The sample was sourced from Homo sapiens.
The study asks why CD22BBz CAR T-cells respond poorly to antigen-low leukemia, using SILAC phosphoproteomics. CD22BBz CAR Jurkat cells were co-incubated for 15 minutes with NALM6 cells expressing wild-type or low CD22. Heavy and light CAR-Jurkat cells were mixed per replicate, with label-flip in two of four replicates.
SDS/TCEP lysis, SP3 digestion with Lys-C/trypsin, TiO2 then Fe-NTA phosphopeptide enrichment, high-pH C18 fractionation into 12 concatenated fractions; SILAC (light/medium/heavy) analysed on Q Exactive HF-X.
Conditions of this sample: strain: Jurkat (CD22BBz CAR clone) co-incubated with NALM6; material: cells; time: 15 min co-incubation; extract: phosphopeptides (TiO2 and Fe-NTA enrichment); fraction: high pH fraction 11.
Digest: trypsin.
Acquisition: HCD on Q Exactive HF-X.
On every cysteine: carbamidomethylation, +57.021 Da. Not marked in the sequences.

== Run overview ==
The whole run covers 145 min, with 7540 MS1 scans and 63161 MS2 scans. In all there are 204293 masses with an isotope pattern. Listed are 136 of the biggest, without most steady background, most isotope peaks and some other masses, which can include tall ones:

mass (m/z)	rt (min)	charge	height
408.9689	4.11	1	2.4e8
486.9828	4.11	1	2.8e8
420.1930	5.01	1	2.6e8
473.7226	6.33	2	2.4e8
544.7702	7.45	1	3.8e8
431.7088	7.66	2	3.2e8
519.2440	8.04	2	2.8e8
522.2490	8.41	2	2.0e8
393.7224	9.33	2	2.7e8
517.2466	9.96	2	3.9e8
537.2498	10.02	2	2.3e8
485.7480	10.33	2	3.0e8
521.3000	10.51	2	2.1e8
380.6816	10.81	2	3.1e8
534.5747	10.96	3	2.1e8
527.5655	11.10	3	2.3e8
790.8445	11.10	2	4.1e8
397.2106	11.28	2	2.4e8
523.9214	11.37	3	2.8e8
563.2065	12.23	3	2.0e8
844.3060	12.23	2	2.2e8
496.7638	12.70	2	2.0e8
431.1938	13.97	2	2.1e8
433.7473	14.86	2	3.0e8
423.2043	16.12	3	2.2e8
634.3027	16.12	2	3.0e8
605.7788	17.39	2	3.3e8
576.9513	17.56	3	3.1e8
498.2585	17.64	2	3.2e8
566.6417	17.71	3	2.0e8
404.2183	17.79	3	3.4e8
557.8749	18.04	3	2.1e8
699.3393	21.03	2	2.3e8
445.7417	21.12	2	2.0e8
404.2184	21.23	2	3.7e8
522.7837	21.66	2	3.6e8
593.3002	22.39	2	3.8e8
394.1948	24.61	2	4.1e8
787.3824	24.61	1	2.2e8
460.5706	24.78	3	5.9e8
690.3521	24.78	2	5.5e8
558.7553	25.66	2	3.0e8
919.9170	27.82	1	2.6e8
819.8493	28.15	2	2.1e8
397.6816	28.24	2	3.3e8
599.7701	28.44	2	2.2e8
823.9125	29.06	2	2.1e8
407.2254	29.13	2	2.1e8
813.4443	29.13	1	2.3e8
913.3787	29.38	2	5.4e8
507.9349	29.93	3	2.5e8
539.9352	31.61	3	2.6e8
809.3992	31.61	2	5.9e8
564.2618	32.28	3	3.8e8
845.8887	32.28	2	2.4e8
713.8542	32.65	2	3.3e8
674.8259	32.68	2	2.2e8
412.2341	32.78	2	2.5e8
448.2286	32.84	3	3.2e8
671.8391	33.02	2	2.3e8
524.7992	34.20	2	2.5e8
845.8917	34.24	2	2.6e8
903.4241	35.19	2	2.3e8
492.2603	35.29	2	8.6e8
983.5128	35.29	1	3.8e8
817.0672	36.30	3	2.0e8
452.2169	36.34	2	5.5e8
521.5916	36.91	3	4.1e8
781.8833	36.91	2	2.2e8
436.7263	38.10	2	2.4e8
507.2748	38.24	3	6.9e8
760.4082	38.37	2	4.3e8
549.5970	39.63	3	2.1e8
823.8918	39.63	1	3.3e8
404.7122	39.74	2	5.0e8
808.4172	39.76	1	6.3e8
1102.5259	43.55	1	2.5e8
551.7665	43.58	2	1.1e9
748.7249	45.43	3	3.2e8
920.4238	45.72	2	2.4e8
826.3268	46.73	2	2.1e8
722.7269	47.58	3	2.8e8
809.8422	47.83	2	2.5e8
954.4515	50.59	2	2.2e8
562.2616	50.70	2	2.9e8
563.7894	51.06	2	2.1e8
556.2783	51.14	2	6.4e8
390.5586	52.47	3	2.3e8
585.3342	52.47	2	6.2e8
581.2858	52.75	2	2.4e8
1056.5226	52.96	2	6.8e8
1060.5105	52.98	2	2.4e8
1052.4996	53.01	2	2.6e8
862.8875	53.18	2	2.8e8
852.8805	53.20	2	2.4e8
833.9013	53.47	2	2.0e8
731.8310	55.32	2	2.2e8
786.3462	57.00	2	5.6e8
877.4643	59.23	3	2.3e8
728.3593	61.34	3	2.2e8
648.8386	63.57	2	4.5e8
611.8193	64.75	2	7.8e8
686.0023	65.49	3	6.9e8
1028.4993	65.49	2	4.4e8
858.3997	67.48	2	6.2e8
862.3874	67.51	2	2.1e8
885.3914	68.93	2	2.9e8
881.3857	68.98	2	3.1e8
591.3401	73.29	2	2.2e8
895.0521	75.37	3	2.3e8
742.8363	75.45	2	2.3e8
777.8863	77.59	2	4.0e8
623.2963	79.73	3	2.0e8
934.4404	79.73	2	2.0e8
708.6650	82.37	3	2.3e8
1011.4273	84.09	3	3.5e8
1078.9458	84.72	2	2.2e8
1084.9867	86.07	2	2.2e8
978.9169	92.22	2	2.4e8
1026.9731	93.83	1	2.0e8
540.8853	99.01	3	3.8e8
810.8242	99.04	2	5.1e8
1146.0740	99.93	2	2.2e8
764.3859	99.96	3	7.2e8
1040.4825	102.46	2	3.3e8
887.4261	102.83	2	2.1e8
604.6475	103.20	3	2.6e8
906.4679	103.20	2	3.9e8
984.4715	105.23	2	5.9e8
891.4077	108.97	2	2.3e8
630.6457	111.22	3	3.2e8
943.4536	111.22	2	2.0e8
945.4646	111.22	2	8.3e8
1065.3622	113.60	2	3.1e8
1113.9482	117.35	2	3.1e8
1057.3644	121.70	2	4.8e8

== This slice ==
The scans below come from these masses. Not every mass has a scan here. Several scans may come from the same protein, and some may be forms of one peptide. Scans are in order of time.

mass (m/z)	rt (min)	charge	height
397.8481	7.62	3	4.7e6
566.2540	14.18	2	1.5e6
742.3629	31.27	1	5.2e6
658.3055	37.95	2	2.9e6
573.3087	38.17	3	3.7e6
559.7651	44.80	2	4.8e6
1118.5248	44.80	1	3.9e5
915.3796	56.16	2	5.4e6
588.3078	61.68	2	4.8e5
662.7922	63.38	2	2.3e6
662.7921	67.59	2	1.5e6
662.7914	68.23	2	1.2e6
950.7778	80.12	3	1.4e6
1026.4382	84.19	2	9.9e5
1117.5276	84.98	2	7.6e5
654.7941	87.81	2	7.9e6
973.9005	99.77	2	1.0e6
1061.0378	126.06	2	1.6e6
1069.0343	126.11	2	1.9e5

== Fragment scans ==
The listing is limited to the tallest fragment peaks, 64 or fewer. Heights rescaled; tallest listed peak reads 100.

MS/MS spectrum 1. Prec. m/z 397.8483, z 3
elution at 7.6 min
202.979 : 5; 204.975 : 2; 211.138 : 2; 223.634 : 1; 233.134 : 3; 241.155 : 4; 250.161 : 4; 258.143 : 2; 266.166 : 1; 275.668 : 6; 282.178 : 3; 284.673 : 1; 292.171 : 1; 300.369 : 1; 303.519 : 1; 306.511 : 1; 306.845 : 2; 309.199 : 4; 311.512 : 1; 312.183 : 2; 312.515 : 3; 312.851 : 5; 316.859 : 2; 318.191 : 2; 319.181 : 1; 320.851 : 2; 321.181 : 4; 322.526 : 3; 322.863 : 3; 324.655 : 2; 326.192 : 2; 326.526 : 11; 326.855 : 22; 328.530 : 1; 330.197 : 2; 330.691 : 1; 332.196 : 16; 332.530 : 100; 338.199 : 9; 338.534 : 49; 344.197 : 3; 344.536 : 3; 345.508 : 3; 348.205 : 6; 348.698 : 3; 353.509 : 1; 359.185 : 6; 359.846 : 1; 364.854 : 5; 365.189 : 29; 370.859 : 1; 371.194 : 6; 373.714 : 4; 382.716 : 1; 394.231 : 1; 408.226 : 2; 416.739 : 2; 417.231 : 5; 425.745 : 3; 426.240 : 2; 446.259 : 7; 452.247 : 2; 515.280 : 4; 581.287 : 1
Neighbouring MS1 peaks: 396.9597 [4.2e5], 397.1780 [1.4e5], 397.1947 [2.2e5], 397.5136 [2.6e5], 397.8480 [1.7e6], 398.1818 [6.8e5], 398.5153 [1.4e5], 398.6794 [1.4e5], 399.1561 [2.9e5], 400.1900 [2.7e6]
Assigned peaks: y2 = 309.199 | y3 = 446.259 | y3(2+) = 223.634 | b2 = 250.161 | y2-NH3 = 292.171 | y4-H3PO4 = 515.280 | y4-H3PO4(2+) = 258.143 | b2-NH3 = 233.134 | b3-H3PO4 = 319.181 | b4-H3PO4(2+) = 241.155 | b5-H3PO4(2+) = 324.655 | p-H3PO4(3+) = 365.189
Rank 1: SR(+6.02)S(+79.97)R(+6.02)S(+79.97)HQR(+6.02)
Assignment confidence: 35%
Next best: other, 65%
Protein: Putative RNA-binding protein Luc7-like 2 (LUC7L2, Q9Y383), if the peptide is right

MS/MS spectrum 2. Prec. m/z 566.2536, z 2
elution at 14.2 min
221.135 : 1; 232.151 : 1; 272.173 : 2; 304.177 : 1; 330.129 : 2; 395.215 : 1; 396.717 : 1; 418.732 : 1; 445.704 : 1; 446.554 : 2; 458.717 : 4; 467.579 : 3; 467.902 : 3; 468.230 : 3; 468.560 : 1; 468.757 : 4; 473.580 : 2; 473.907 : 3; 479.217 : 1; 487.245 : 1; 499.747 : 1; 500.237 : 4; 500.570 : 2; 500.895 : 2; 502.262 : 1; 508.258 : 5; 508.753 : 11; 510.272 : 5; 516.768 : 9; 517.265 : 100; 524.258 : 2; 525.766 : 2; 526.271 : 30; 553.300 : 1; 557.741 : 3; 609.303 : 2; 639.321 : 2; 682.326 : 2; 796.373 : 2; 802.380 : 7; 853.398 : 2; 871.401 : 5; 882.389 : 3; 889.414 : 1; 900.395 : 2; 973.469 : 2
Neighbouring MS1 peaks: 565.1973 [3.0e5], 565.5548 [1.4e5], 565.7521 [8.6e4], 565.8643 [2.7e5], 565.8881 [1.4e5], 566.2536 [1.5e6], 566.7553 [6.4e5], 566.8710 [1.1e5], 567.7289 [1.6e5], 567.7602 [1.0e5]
Assigned peaks: y5 = 510.272 | y6 = 639.321 | y7 = 802.380 | b2 = 330.129 | y2-NH3 = 221.135 | y8-H3PO4 = 871.401 | b2-H3PO4 = 232.151 | b3-H3PO4 = 395.215 | b4-H3PO4 = 524.258 | b6-H3PO4 = 682.326 | b7-H3PO4 = 796.373 | b8-H3PO4 = 853.398 | p-H3PO4(2+) = 517.265 | p-NH3(2+) = 557.741
Rank 1: R(+6.02)S(+79.97)YESANGR(+6.02)
Assignment confidence: 99%
Protein: Putative RNA-binding protein Luc7-like 2 (LUC7L2, Q9Y383)

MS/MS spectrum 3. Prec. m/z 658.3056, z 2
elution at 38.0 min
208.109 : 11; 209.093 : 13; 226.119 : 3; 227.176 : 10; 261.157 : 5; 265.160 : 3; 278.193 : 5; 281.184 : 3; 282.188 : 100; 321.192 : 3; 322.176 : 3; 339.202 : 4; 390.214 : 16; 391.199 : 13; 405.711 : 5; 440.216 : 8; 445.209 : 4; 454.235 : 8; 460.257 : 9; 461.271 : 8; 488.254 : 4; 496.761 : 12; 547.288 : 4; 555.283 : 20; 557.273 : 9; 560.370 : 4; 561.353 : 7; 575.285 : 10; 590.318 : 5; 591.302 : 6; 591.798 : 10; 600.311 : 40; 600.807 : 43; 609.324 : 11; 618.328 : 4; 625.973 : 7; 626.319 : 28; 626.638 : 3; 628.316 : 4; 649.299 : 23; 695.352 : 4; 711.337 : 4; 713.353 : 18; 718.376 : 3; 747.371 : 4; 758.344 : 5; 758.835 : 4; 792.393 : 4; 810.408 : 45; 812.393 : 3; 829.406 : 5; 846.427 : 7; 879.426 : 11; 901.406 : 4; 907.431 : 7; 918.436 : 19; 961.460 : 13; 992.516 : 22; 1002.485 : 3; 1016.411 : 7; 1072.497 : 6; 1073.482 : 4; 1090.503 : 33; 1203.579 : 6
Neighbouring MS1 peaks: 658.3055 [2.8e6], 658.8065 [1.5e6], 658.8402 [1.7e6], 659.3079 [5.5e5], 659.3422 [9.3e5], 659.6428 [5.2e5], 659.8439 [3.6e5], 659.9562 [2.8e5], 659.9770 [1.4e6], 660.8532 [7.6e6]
Assigned peaks: y2 = 282.188 | y4 = 454.235 | y5 = 555.283 | y6 = 626.319 | y7 = 713.353 | y8 = 810.408 | y8(2+) = 405.711 | y10 = 1090.503 | b2 = 226.119 | b3 = 339.202 | y2-NH3 = 265.160 | y7-H2O = 695.352 | y8-H2O = 792.393 | y9-H3PO4 = 879.426 | y9-H3PO4(2+) = 440.216 | y10-H3PO4 = 992.516 | y10-H3PO4(2+) = 496.761 | b2-H2O = 208.109 | b2-NH3 = 209.093 | b3-H2O = 321.192 | b3-NH3 = 322.176 | b10-H2O = 1016.411 | p-H3PO4(2+) = 609.324 | p-H2O(2+) = 649.299
Rank 1: QPLS(+79.97)PSATGDTR(+6.02)
Assignment confidence: 99%
Protein: Protein KRBA1 (KRBA1, A5PL33)

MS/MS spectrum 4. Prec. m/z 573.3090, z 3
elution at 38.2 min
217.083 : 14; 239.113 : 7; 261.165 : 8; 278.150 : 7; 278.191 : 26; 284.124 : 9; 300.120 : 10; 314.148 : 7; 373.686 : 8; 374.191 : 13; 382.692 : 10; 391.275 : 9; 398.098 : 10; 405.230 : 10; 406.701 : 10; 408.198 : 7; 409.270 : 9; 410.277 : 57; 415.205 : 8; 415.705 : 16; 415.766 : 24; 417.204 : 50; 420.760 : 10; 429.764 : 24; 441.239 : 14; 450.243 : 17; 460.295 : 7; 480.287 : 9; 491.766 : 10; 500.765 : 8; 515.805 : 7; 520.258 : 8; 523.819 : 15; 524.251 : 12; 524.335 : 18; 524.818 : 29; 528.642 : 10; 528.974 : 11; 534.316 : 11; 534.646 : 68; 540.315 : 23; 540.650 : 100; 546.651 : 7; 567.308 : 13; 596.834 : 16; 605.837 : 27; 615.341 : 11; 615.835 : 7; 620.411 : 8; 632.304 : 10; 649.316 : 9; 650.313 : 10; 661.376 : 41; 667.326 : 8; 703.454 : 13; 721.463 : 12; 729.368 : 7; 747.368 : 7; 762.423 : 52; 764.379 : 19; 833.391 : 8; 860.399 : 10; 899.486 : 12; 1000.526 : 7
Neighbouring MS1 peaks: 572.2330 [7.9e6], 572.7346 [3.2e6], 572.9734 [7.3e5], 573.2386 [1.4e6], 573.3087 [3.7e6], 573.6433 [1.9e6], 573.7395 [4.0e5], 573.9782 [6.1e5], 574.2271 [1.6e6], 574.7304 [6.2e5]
Assigned peaks: y2 = 278.191 | y3 = 391.275 | y7 = 860.399 | b3 = 410.277 | b5 = 620.411 | b6 = 721.463 | b7(2+) = 429.764 | b8(2+) = 480.287 | y2-NH3 = 261.165 | y4-H3PO4 = 460.295 | y6-H3PO4 = 661.376 | y7-H3PO4 = 762.423 | y8-H3PO4 = 899.486 | y8-H3PO4(2+) = 450.243 | y9-H3PO4 = 1000.526 | y9-H3PO4(2+) = 500.765 | y11-H3PO4(2+) = 605.837 | b6-H2O = 703.454 | b7-H2O(2+) = 420.760 | b11-H3PO4(2+) = 615.341 | p-H3PO4(3+) = 540.650 | p-H2O(3+) = 567.308 | internal TH = 239.113
Rank 1: R(+6.02)K(+4.03)DPLTHTSNS(+79.97)LPR(+6.02)
Assignment confidence: 75%
Next best: R(+6.02)K(+4.03)DPLTHTS(+79.97)NSLPR(+6.02), 25%
Protein: Spastin (SPAST, Q9UBP0)

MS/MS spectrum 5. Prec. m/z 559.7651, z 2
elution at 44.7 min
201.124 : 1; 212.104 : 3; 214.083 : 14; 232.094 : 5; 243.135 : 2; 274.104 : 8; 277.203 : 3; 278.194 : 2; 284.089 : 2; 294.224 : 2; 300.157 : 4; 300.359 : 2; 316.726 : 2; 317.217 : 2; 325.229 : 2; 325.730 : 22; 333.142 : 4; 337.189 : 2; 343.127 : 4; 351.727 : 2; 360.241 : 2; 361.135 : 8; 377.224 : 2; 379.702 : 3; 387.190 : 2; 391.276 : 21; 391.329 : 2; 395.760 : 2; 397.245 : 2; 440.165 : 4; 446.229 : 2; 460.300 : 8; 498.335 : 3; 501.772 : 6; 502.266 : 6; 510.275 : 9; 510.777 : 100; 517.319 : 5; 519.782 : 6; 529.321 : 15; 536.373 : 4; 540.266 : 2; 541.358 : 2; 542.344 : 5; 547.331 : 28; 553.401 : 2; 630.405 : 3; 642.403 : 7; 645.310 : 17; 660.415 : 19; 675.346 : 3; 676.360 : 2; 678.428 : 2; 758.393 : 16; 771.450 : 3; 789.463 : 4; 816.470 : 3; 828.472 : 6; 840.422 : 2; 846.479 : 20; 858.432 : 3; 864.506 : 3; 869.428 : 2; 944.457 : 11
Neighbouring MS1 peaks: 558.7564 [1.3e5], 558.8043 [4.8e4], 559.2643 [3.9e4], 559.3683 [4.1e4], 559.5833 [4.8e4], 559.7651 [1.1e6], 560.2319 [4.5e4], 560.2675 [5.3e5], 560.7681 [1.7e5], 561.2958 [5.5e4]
Assigned peaks: y2 = 294.224 | y3 = 391.276 | y5 = 645.310 | y6 = 758.393 | y6(2+) = 379.702 | y8 = 944.457 | b3 = 232.094 | b4 = 361.135 | y4-H3PO4 = 460.300 | y4-H2O = 540.266 | y5-H3PO4 = 547.331 | y6-H3PO4 = 660.415 | y7-H3PO4 = 789.463 | y7-H2O = 869.428 | y8-H3PO4 = 846.479 | b3-H2O = 214.083 | b4-H2O = 343.127 | b9-H3PO4 = 840.422 | a4 = 333.142 | p-H3PO4(2+) = 510.777 | internal LS = 201.124 | internal EL = 243.135 | internal SGE = 274.104 | internal GEL = 300.157 | internal SGEL = 387.190
Rank 1: SSGELSS(+79.97)PLR(+6.02)
Assignment confidence: 98%
Protein: Scavenger receptor class F member 1 (SCARF1, Q14162)

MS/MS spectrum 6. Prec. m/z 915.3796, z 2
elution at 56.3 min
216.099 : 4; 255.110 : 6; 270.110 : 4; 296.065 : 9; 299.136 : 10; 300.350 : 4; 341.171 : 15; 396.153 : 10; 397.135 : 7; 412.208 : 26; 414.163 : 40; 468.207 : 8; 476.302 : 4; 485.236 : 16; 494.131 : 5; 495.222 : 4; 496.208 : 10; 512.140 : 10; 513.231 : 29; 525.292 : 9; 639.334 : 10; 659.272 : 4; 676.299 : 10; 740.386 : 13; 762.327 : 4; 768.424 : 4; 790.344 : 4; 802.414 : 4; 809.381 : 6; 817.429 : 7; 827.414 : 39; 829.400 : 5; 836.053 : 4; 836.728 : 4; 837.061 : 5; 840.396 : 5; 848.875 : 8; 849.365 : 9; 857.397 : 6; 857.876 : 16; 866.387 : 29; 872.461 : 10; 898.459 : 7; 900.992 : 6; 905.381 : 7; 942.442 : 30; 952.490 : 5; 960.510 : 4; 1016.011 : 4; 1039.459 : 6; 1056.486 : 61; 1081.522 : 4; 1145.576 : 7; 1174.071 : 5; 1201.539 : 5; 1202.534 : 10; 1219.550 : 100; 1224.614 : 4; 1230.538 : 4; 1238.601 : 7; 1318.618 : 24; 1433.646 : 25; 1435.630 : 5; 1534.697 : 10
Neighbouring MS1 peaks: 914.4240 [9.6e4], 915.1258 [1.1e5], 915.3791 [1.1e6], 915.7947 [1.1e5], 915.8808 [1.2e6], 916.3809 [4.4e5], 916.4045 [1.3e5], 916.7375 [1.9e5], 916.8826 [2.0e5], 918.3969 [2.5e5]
Assigned peaks: y2 = 341.171 | y3 = 412.208 | y4 = 525.292 | y5 = 639.334 | y6 = 740.386 | y7 = 827.414 | y8 = 942.442 | y9 = 1056.486 | y10 = 1219.550 | y11 = 1318.618 | y12 = 1433.646 | y13 = 1534.697 | b2 = 296.065 | b4 = 512.140 | y9-NH3 = 1039.459 | y10-H2O = 1201.539 | y10-NH3 = 1202.534 | b3-H3PO4 = 299.136 | b4-H3PO4 = 414.163 | b4-H2O = 494.131 | b5-H3PO4 = 513.231 | b6-H3PO4 = 676.299 | b7-H3PO4 = 790.344 | p-H3PO4(2+) = 866.387 | internal TN = 216.099
Rank 1: S(+79.97)QTDVYNDSTNLACR(+6.02)
Assignment confidence: 98%
Protein: Spastin (SPAST, Q9UBP0)

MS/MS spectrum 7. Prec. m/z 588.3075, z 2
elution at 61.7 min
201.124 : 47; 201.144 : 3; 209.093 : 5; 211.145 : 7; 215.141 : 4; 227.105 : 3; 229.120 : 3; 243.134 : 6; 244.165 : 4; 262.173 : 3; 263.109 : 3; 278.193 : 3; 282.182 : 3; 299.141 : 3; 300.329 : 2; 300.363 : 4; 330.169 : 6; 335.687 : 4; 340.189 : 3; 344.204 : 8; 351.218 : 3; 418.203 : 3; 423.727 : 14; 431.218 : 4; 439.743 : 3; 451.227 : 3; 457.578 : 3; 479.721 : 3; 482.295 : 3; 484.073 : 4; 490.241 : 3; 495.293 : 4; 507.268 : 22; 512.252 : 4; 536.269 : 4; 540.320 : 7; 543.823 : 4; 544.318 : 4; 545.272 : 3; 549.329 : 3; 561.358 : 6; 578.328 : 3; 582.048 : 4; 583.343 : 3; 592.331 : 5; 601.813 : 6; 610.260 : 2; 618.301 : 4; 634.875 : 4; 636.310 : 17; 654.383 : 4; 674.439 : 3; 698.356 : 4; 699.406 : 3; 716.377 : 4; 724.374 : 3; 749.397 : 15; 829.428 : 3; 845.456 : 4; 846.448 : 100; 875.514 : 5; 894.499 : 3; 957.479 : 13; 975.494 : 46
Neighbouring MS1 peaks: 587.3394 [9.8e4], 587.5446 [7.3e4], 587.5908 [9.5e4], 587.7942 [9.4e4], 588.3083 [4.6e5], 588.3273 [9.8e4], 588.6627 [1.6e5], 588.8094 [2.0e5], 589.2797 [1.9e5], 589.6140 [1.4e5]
Assigned peaks: y2 = 344.204 | y3 = 507.268 | y4 = 636.310 | y5 = 749.397 | y6 = 846.448 | y6(2+) = 423.727 | y7 = 975.494 | b2 = 201.124 | b3 = 330.169 | y3-NH3 = 490.241 | y4-H2O = 618.301 | y6-NH3 = 829.428 | y7-H2O = 957.479 | internal EP-H2O = 209.093 | internal PL = 211.145 | internal LE-CO = 215.141 | internal EP = 227.105 | internal VE = 229.120 | internal LE = 243.134 | internal EPL = 340.189
Rank 1: TVEPLEYYR(+6.02)
Assignment confidence: 99%
Protein: Exosome complex component RRP43 (EXOSC8, Q96B26)

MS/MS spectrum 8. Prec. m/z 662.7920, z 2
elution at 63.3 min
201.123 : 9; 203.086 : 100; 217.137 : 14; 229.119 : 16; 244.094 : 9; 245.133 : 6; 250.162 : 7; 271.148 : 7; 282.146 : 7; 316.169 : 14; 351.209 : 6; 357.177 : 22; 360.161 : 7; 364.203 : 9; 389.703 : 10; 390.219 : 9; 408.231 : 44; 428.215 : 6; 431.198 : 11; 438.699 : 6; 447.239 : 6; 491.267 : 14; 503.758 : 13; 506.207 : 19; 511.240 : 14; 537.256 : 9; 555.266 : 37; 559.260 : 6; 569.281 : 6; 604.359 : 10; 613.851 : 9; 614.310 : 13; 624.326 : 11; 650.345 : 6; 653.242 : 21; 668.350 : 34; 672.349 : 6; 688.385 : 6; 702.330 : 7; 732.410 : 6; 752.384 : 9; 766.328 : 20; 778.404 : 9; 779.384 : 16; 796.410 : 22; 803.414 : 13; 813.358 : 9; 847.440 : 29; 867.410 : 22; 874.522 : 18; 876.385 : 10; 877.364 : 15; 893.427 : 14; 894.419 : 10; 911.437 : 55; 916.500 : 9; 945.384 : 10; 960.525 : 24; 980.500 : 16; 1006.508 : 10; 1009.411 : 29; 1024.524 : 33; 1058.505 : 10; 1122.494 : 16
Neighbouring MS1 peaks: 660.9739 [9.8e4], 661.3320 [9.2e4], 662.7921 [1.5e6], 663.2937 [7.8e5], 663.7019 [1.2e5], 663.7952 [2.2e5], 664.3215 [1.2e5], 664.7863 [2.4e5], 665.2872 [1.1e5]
Assigned peaks: y4 = 506.207 | y5 = 653.242 | y6 = 766.328 | y8 = 1009.411 | y9 = 1122.494 | b2 = 203.086 | b3 = 316.169 | b4 = 431.198 | b5 = 559.260 | b6 = 672.349 | b8 = 876.385 | y2-H3PO4 = 250.162 | y3-H3PO4 = 351.209 | y4-H3PO4 = 408.231 | y5-H3PO4 = 555.266 | y6-H3PO4 = 668.350 | y6-CH4SO = 702.330 | y7-H3PO4 = 796.410 | y7-NH3 = 877.364 | y8-H3PO4 = 911.437 | y9-H3PO4 = 1024.524 | y9-CH4SO = 1058.505 | internal LD-CO = 201.123 | internal ML-CO = 217.137 | internal LD = 229.119 | internal DQ = 244.094 | internal ML = 245.133 | internal LDQ = 357.177 | internal MLD = 360.161
Rank 1: AMLDQLM(+15.99)GTS(+79.97)R(+6.02)
Assignment confidence: 90%
Next best: AMLDQLM(+15.99)GT(+79.97)SR(+6.02), 10%
Protein: Putative RNA-binding protein Luc7-like 2 (LUC7L2, Q9Y383)

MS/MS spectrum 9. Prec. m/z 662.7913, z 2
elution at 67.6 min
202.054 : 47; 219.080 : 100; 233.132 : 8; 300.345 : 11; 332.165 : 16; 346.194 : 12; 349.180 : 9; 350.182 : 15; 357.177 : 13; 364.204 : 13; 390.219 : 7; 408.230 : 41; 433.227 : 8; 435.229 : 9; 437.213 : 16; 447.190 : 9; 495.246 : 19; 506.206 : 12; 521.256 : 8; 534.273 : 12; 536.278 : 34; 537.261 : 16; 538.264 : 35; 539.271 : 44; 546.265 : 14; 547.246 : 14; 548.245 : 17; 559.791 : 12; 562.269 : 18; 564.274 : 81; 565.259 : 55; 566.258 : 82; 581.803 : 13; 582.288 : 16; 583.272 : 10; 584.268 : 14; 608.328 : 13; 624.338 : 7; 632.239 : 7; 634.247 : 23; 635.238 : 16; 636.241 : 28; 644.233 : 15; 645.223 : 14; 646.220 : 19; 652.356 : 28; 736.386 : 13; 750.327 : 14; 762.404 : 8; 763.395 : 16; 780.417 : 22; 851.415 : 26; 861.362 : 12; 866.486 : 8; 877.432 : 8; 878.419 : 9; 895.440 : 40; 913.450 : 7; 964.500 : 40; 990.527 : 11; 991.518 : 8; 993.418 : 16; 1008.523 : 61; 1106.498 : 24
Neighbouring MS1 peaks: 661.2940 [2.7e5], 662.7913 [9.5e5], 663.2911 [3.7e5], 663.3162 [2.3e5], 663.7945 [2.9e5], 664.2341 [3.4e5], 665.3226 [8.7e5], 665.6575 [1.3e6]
Assigned peaks: y4 = 506.206 | y6 = 750.327 | y8 = 993.418 | y9 = 1106.498 | b2 = 219.080 | b3 = 332.165 | b4 = 447.190 | y4-H3PO4 = 408.230 | y5-H3PO4 = 539.271 | y6-H3PO4 = 652.356 | y7-H3PO4 = 780.417 | y7-NH3 = 861.362 | y8-H3PO4 = 895.440 | y9-H3PO4 = 1008.523 | b6-CH4SO = 624.338 | b9-CH4SO = 913.450 | internal LDQ = 357.177
Rank 1: AM(+15.99)LDQLMGTS(+79.97)R(+6.02)
Assignment confidence: 65%
Next best: AM(+15.99)LDQLMGT(+79.97)SR(+6.02), 35%
Protein: Putative RNA-binding protein Luc7-like 2 (LUC7L2, Q9Y383)

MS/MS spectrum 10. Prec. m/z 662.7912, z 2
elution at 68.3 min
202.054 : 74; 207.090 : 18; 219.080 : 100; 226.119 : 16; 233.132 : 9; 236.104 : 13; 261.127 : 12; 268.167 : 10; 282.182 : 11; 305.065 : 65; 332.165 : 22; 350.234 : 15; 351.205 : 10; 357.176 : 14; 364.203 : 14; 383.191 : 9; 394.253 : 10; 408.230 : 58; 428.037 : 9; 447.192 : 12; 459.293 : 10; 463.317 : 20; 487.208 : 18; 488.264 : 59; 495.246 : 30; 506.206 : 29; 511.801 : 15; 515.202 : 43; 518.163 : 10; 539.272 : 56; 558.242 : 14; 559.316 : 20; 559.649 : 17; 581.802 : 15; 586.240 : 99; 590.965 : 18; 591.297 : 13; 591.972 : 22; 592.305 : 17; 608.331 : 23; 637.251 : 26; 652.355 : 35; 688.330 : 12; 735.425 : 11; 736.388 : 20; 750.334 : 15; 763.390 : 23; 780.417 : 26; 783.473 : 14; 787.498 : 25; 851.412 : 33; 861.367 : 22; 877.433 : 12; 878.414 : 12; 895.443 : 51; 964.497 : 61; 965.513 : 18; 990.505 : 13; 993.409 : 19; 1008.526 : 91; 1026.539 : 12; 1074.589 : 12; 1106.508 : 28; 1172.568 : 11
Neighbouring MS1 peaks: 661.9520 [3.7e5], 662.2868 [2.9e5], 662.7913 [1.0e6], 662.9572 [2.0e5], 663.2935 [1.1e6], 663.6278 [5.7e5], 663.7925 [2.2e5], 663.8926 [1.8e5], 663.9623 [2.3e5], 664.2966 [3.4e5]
Assigned peaks: y2 = 268.167 | y4 = 506.206 | y5 = 637.251 | y6 = 750.334 | y8 = 993.409 | y9 = 1106.508 | b2 = 219.080 | b3 = 332.165 | b4 = 447.192 | b6 = 688.330 | y3-H3PO4 = 351.205 | y4-H3PO4 = 408.230 | y5-H3PO4 = 539.272 | y6-H3PO4 = 652.355 | y7-H3PO4 = 780.417 | y7-NH3 = 861.367 | y8-H3PO4 = 895.443 | y9-H3PO4 = 1008.526 | b4-CH4SO = 383.191 | internal LDQ = 357.176
Rank 1: AM(+15.99)LDQLMGT(+79.97)SR(+6.02)
Assignment confidence: 55%
Next best: AM(+15.99)LDQLMGTS(+79.97)R(+6.02), 45%
Protein: Putative RNA-binding protein Luc7-like 2 (LUC7L2, Q9Y383)

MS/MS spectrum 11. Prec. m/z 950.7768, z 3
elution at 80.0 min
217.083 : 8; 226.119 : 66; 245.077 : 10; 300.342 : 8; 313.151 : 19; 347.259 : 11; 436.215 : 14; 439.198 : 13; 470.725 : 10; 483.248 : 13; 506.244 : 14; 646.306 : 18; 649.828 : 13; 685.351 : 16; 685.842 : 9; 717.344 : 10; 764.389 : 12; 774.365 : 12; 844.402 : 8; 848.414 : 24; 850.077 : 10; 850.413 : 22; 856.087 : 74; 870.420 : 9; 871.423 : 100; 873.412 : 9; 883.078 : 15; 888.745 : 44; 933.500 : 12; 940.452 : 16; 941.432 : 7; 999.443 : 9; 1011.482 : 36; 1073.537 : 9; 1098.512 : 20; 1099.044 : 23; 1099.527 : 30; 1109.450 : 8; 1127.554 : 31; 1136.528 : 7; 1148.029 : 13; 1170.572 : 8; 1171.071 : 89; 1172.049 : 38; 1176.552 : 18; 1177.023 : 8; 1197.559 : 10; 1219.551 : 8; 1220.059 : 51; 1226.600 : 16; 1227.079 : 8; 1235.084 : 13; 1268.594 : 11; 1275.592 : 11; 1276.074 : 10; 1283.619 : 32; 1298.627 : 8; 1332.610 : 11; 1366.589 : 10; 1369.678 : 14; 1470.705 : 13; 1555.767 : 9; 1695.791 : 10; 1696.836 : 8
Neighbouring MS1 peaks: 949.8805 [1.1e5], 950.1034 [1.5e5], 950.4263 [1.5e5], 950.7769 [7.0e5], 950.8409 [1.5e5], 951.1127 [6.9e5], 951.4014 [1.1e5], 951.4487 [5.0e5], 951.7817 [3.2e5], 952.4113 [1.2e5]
Assigned peaks: y5 = 483.248 | y6 = 646.306 | y7 = 717.344 | y8 = 774.365 | y9 = 871.423 | y9(2+) = 436.215 | y11 = 1109.450 | y13 = 1366.589 | y18(2+) = 999.443 | y21(2+) = 1148.029 | y22(2+) = 1176.552 | y23(2+) = 1220.059 | y25(2+) = 1332.610 | y25(3+) = 888.745 | b13(2+) = 685.351 | b15 = 1555.767 | y10-H3PO4 = 940.452 | y10-H3PO4(2+) = 470.725 | y11-H3PO4 = 1011.482 | y11-H3PO4(2+) = 506.244 | y12-H3PO4 = 1197.559 | y13-H3PO4 = 1268.594 | y21-H3PO4(2+) = 1099.044 | y22-H3PO4(2+) = 1127.554 | y23-H3PO4(2+) = 1171.071 | y24-H3PO4(2+) = 1235.084 | y24-NH3(2+) = 1275.592 | y25-H3PO4(2+) = 1283.619 | internal ED-CO = 217.083 | internal PQ = 226.119 | internal ED = 245.077 | internal PQS = 313.151
Rank 1: SVPQSGPTVR(+6.02)PQEDAWAS(+79.97)PGAYGMGGR(+6.02)
Assignment confidence: 99%
Protein: BAG family molecular chaperone regulator 4 (BAG4, O95429)

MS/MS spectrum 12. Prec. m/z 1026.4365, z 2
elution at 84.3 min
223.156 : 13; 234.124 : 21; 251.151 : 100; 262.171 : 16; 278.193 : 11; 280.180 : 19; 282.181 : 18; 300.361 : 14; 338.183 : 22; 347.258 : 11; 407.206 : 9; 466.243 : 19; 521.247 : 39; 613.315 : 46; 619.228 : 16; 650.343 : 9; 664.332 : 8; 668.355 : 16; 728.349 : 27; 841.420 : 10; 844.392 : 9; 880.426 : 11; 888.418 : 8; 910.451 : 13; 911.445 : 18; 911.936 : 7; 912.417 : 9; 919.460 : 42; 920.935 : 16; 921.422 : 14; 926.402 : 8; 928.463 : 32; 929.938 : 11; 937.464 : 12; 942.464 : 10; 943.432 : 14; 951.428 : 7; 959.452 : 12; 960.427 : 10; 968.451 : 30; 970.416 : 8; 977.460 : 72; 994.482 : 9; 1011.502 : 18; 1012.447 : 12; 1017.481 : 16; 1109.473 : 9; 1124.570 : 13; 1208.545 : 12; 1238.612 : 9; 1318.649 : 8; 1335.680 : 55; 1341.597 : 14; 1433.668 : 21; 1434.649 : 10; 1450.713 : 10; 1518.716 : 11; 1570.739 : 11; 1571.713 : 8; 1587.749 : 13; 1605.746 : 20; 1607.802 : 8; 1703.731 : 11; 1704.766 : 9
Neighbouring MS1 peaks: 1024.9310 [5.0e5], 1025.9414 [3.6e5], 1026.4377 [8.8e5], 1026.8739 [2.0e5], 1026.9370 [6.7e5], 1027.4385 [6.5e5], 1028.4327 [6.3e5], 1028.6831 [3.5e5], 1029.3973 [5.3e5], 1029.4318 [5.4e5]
Assigned peaks: y2 = 280.180 | y4 = 466.243 | y5 = 613.315 | y6 = 728.349 | y7 = 841.420 | y8 = 942.464 | y9 = 1109.473 | y12 = 1433.668 | b2 = 251.151 | b3 = 338.183 | b5 = 619.228 | y2-H2O = 262.171 | y9-H3PO4 = 1011.502 | y10-H3PO4 = 1124.570 | y11-H3PO4 = 1238.612 | y12-H3PO4 = 1335.680 | y15-H3PO4 = 1703.731 | b4-H3PO4 = 407.206 | b5-H3PO4 = 521.247 | b12-H3PO4 = 1341.597 | a2 = 223.156 | p-H3PO4(2+) = 977.460
Rank 1: LHSS(+79.97)NPNLS(+79.97)TLDFGEEK(+4.03)
Assignment confidence: 85%
Next best: LHS(+79.97)SNPNLS(+79.97)TLDFGEEK(+4.03), 5%
Protein: Oxysterol-binding protein-related protein 3 (OSBPL3, Q9H4L5)

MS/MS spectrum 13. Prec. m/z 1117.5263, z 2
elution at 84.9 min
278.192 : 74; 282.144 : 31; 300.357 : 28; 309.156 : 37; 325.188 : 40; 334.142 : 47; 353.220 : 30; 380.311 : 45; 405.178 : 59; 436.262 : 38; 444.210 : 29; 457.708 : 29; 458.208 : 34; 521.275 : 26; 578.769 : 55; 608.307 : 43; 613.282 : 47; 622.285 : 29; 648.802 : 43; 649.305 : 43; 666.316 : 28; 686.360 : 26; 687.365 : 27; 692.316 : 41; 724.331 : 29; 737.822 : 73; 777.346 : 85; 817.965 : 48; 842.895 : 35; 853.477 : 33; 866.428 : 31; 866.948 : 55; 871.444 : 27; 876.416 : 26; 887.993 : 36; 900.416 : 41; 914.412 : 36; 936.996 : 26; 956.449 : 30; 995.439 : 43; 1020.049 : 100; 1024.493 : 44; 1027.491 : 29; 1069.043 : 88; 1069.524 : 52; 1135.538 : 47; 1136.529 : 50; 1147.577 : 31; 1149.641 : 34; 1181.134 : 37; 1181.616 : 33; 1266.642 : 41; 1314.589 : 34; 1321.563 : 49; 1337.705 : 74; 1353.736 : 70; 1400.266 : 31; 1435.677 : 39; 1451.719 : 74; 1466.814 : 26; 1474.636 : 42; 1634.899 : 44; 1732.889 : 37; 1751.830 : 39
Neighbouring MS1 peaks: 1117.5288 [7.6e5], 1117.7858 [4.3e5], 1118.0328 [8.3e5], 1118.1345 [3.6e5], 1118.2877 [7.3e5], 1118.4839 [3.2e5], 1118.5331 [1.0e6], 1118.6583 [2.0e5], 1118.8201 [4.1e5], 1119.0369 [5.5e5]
Assigned peaks: y3 = 380.311 | y9 = 1024.493 | y10-NH3 = 1135.538 | b3-H3PO4 = 334.142 | b4-H3PO4 = 405.178 | b7-H3PO4 = 686.360 | b9-H3PO4 = 871.444
Rank 1: T(+79.97)YSAPAINAIQGGSFES(+79.97)PK(+4.03)K(+4.03)
Assignment confidence: 75%
Next best: TYS(+79.97)APAINAIQGGSFES(+79.97)PK(+4.03)K(+4.03), 10%; other, 15%
Protein: Oxysterol-binding protein-related protein 3 (OSBPL3, Q9H4L5)

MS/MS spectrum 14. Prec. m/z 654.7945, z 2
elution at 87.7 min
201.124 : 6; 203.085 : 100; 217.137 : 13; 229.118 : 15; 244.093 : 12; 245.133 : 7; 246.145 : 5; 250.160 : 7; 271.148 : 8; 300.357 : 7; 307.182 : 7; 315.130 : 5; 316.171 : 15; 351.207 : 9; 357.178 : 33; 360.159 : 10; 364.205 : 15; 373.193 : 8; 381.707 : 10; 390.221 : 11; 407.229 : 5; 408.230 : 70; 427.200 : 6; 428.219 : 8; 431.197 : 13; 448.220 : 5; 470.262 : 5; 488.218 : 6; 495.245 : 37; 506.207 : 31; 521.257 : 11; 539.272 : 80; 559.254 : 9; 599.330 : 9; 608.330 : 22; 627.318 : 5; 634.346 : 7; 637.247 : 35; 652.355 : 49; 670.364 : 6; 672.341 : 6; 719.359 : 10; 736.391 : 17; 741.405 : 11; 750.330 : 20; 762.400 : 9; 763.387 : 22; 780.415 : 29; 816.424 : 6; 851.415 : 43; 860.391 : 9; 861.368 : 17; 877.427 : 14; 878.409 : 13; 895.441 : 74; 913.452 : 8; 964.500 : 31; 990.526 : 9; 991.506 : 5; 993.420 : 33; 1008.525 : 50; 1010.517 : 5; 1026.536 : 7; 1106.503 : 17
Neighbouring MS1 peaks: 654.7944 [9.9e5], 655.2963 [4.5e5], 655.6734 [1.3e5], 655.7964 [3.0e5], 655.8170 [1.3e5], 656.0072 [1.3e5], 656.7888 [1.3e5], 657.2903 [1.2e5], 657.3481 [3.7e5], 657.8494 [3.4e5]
Against scan 8, the neutral mass is about 16.00 Da lighter. Recurring here: that scan's b2, b3, b4, b5, b6 and y4. Moved by the same mass: scan 8's b8 to 860.391, y5 to 637.247, y6 to 750.330, y8 to 993.420, y9 to 1106.503.
Assigned peaks: y4 = 506.207 | y5 = 637.247 | y6 = 750.330 | y8 = 993.420 | y9 = 1106.503 | b2 = 203.085 | b3 = 316.171 | b4 = 431.197 | b5 = 559.254 | b6 = 672.341 | b8 = 860.391 | y2-H3PO4 = 250.160 | y3-H3PO4 = 351.207 | y4-H3PO4 = 408.230 | y5-H3PO4 = 539.272 | y6-H3PO4 = 652.355 | y7-H3PO4 = 780.415 | y7-NH3 = 861.368 | y8-H3PO4 = 895.441 | y8-H3PO4(2+) = 448.220 | y9-H3PO4 = 1008.525 | internal LD-CO = 201.124 | internal ML-CO = 217.137 | internal LD = 229.118 | internal DQ = 244.093 | internal ML = 245.133 | internal LDQ = 357.178 | internal MLD = 360.159 | internal QLM = 373.193 | internal LDQL = 470.262 | internal MLDQ = 488.218
Rank 1: AMLDQLMGTS(+79.97)R(+6.02)
Assignment confidence: 90%
Next best: AMLDQLMGT(+79.97)SR(+6.02), 10%
Protein: Putative RNA-binding protein Luc7-like 2 (LUC7L2, Q9Y383)

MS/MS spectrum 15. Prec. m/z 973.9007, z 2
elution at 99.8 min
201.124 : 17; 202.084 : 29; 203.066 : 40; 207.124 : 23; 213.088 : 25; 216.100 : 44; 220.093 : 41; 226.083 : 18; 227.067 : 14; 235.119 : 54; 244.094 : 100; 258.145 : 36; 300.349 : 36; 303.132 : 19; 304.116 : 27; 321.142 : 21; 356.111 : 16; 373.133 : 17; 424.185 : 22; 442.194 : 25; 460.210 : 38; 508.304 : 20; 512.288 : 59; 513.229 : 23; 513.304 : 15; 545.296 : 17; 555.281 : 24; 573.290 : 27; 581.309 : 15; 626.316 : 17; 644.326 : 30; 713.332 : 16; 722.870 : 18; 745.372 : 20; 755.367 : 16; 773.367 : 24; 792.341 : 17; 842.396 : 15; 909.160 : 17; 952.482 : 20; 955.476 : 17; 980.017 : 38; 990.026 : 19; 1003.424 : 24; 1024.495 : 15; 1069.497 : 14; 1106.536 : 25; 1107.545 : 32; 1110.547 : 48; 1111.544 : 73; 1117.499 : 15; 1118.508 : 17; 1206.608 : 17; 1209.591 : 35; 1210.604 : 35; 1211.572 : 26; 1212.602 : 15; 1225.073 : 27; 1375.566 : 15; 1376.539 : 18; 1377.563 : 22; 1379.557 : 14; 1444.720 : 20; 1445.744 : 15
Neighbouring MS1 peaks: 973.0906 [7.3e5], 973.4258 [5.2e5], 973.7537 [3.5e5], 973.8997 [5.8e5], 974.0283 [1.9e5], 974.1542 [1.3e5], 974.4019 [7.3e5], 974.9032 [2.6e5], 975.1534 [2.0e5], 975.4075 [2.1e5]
Assigned peaks: y2 = 220.093 | y3 = 321.142 | b3 = 258.145 | b5 = 460.210 | b6 = 573.290 | b7 = 644.326 | b8 = 773.367 | y2-H2O = 202.084 | y2-NH3 = 203.066 | y3-H2O = 303.132 | y3-NH3 = 304.116 | b5-H2O = 442.194 | b6-H2O = 555.281 | b7-H2O = 626.316 | b8-H2O = 755.367 | b9-H3PO4 = 842.396 | b10-H3PO4 = 955.476 | a6 = 545.296 | a8 = 745.372
Rank 1: SGLSDLAES(+79.97)LTNDNETNS
Assignment confidence: 75%
Next best: SGLSDLAESLT(+79.97)NDNETNS, 20%
Protein: THO complex subunit 1 (THOC1, Q96FV9)

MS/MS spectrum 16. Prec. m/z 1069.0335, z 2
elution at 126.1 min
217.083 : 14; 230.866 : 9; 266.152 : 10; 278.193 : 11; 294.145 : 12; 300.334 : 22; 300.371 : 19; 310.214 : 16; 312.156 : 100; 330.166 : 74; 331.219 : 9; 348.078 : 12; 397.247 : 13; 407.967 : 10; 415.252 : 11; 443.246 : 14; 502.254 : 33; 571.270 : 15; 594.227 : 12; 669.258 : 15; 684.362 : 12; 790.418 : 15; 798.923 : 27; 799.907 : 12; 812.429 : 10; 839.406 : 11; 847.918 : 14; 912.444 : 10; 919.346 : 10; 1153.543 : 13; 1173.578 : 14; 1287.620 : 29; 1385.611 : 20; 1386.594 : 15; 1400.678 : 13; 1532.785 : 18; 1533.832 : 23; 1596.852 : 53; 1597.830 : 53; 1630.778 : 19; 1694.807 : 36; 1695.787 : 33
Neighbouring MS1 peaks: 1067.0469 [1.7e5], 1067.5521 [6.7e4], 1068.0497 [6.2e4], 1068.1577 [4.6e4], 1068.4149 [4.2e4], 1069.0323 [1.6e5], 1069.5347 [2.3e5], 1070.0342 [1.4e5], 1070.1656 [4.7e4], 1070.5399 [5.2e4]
Assigned peaks: y4 = 502.254 | y5 = 669.258 | y11 = 1385.611 | y14 = 1694.807 | y14(2+) = 847.918 | b2 = 217.083 | b3 = 330.166 | b4 = 443.246 | y5-H3PO4 = 571.270 | y6-H3PO4 = 684.362 | y7-H3PO4 = 812.429 | y10-H3PO4 = 1173.578 | y11-H3PO4 = 1287.620 | y14-H3PO4 = 1596.852 | y14-H3PO4(2+) = 798.923 | y14-NH3(2+) = 839.406 | b3-H2O = 312.156 | internal LPV = 310.214
Rank 1: ESLLPVINTM(+15.99)LQLS(+79.97)PEEK
Assignment confidence: 99%
Protein: RANBP2-like and GRIP domain-containing protein 1 (RGPD1, P0DJD0) (or a close relative)

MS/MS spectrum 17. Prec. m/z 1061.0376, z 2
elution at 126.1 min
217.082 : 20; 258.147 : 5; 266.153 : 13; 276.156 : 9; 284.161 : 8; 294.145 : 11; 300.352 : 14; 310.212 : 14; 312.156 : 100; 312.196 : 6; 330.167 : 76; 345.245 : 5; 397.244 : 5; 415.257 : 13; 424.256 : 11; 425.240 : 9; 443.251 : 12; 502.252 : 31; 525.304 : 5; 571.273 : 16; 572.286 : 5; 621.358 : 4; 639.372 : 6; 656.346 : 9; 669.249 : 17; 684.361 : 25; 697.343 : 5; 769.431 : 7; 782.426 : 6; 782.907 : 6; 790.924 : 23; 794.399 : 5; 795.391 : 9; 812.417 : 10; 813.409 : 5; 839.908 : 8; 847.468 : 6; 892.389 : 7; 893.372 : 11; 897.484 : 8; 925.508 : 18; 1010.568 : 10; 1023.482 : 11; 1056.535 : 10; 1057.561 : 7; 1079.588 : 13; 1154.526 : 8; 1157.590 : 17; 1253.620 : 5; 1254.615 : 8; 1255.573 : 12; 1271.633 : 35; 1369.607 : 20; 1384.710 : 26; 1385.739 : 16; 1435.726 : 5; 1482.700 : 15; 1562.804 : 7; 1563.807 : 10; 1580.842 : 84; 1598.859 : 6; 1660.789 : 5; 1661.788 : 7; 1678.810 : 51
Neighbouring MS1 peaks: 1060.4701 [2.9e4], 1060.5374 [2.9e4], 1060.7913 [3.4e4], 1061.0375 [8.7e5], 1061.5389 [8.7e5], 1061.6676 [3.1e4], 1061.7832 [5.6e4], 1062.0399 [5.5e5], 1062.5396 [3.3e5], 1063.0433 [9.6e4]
Relative to scan 16, this peptide measures about 15.99 Da lighter. Recurring here: scan 16's b2, b3, b4, y4 and y5. Moved by the same mass, divided by the ion's charge: scan 16's y11 to 1369.607, y14 to 1678.810, y14(2+) to 839.908.
Assigned peaks: y2 = 276.156 | y4 = 502.252 | y5 = 669.249 | y8 = 1023.482 | y9 = 1154.526 | y10 = 1255.573 | y11 = 1369.607 | y12 = 1482.700 | y14 = 1678.810 | y14(2+) = 839.908 | b2 = 217.082 | b3 = 330.167 | b4 = 443.251 | b6 = 639.372 | y2-H2O = 258.147 | y5-H3PO4 = 571.273 | y6-H3PO4 = 684.361 | y7-H3PO4 = 812.417 | y7-H2O = 892.389 | y7-NH3 = 893.372 | y8-H3PO4 = 925.508 | y9-H3PO4 = 1056.535 | y10-H3PO4 = 1157.590 | y11-H3PO4 = 1271.633 | y12-H3PO4 = 1384.710 | y14-H3PO4 = 1580.842 | y14-H2O = 1660.789 | y14-NH3 = 1661.788 | y14-H3PO4(2+) = 790.924 | y15-H3PO4(2+) = 847.468 | b3-H2O = 312.156 | b4-H2O = 425.240 | b6-H2O = 621.358 | a4 = 415.257 | internal LPV = 310.212 | internal PVIN = 424.256 | internal PVINT = 525.304 | internal PVINTM = 656.346
Rank 1: ESLLPVINTMLQLS(+79.97)PEEK
Assignment confidence: 99%
Protein: RANBP2-like and GRIP domain-containing protein 1 (RGPD1, P0DJD0) (or a close relative)

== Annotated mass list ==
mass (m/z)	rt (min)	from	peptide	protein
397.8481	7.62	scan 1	SR(+6.02)S(+79.97)R(+6.02)S(+79.97)HQR(+6.02) (only a guess)	LUC7L2, if the peptide is right
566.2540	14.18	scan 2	R(+6.02)S(+79.97)YESANGR(+6.02)	LUC7L2
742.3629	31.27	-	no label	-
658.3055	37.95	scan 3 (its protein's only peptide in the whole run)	QPLS(+79.97)PSATGDTR(+6.02)	KRBA1 (rests on one peptide)
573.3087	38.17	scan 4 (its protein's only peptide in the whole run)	R(+6.02)K(+4.03)DPLTHTSNS(+79.97)LPR(+6.02) (site uncertain)	SPAST (rests on one peptide)
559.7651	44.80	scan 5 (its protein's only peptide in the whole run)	SSGELSS(+79.97)PLR(+6.02)	SCARF1 (rests on one peptide)
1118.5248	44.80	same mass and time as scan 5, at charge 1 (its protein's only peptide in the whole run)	SSGELSS(+79.97)PLR(+6.02)	SCARF1 (rests on one peptide)
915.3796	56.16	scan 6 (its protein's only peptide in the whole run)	S(+79.97)QTDVYNDSTNLACR(+6.02)	SPAST (rests on one peptide)
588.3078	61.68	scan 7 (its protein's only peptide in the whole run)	TVEPLEYYR(+6.02)	EXOSC8 (rests on one peptide)
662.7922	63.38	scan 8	AMLDQLM(+15.99)GTS(+79.97)R(+6.02) (site uncertain)	LUC7L2
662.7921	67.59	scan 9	AM(+15.99)LDQLMGTS(+79.97)R(+6.02) (site uncertain)	LUC7L2
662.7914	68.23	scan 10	AM(+15.99)LDQLMGT(+79.97)SR(+6.02) (site uncertain)	LUC7L2
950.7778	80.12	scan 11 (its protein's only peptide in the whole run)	SVPQSGPTVR(+6.02)PQEDAWAS(+79.97)PGAYGMGGR(+6.02)	BAG4 (rests on one peptide)
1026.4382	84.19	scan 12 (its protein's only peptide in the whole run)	LHSS(+79.97)NPNLS(+79.97)TLDFGEEK(+4.03) (site uncertain)	OSBPL3 (rests on one peptide)
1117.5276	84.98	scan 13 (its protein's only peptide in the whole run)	T(+79.97)YSAPAINAIQGGSFES(+79.97)PK(+4.03)K(+4.03) (site uncertain)	OSBPL3 (rests on one peptide)
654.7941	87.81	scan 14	AMLDQLMGTS(+79.97)R(+6.02) (site uncertain)	LUC7L2
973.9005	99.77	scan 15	SGLSDLAES(+79.97)LTNDNETNS (site uncertain)	THOC1
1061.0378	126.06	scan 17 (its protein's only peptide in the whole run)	ESLLPVINTMLQLS(+79.97)PEEK	RGPD1 (or a close relative) (rests on one peptide)
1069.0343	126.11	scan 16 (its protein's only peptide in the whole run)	ESLLPVINTM(+15.99)LQLS(+79.97)PEEK	RGPD1 (or a close relative) (rests on one peptide)

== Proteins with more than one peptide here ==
- Scans 2, 8, 9, 10 and 14: 2 peptides of Putative RNA-binding protein Luc7-like 2 (LUC7L2, Q9Y383). These scans cover residues 9-19 and 369-377 of its 392 residues. Scan 1 may belong here too.
- Scans 4 and 6: 2 peptides of Spastin (SPAST, Q9UBP0). These scans cover residues 207-221 and 235-248 of its 616 residues.
- Scans 12 and 13: 2 peptides of Oxysterol-binding protein-related protein 3 (OSBPL3, Q9H4L5). These scans cover residues 249-268 and 301-317 of its 887 residues.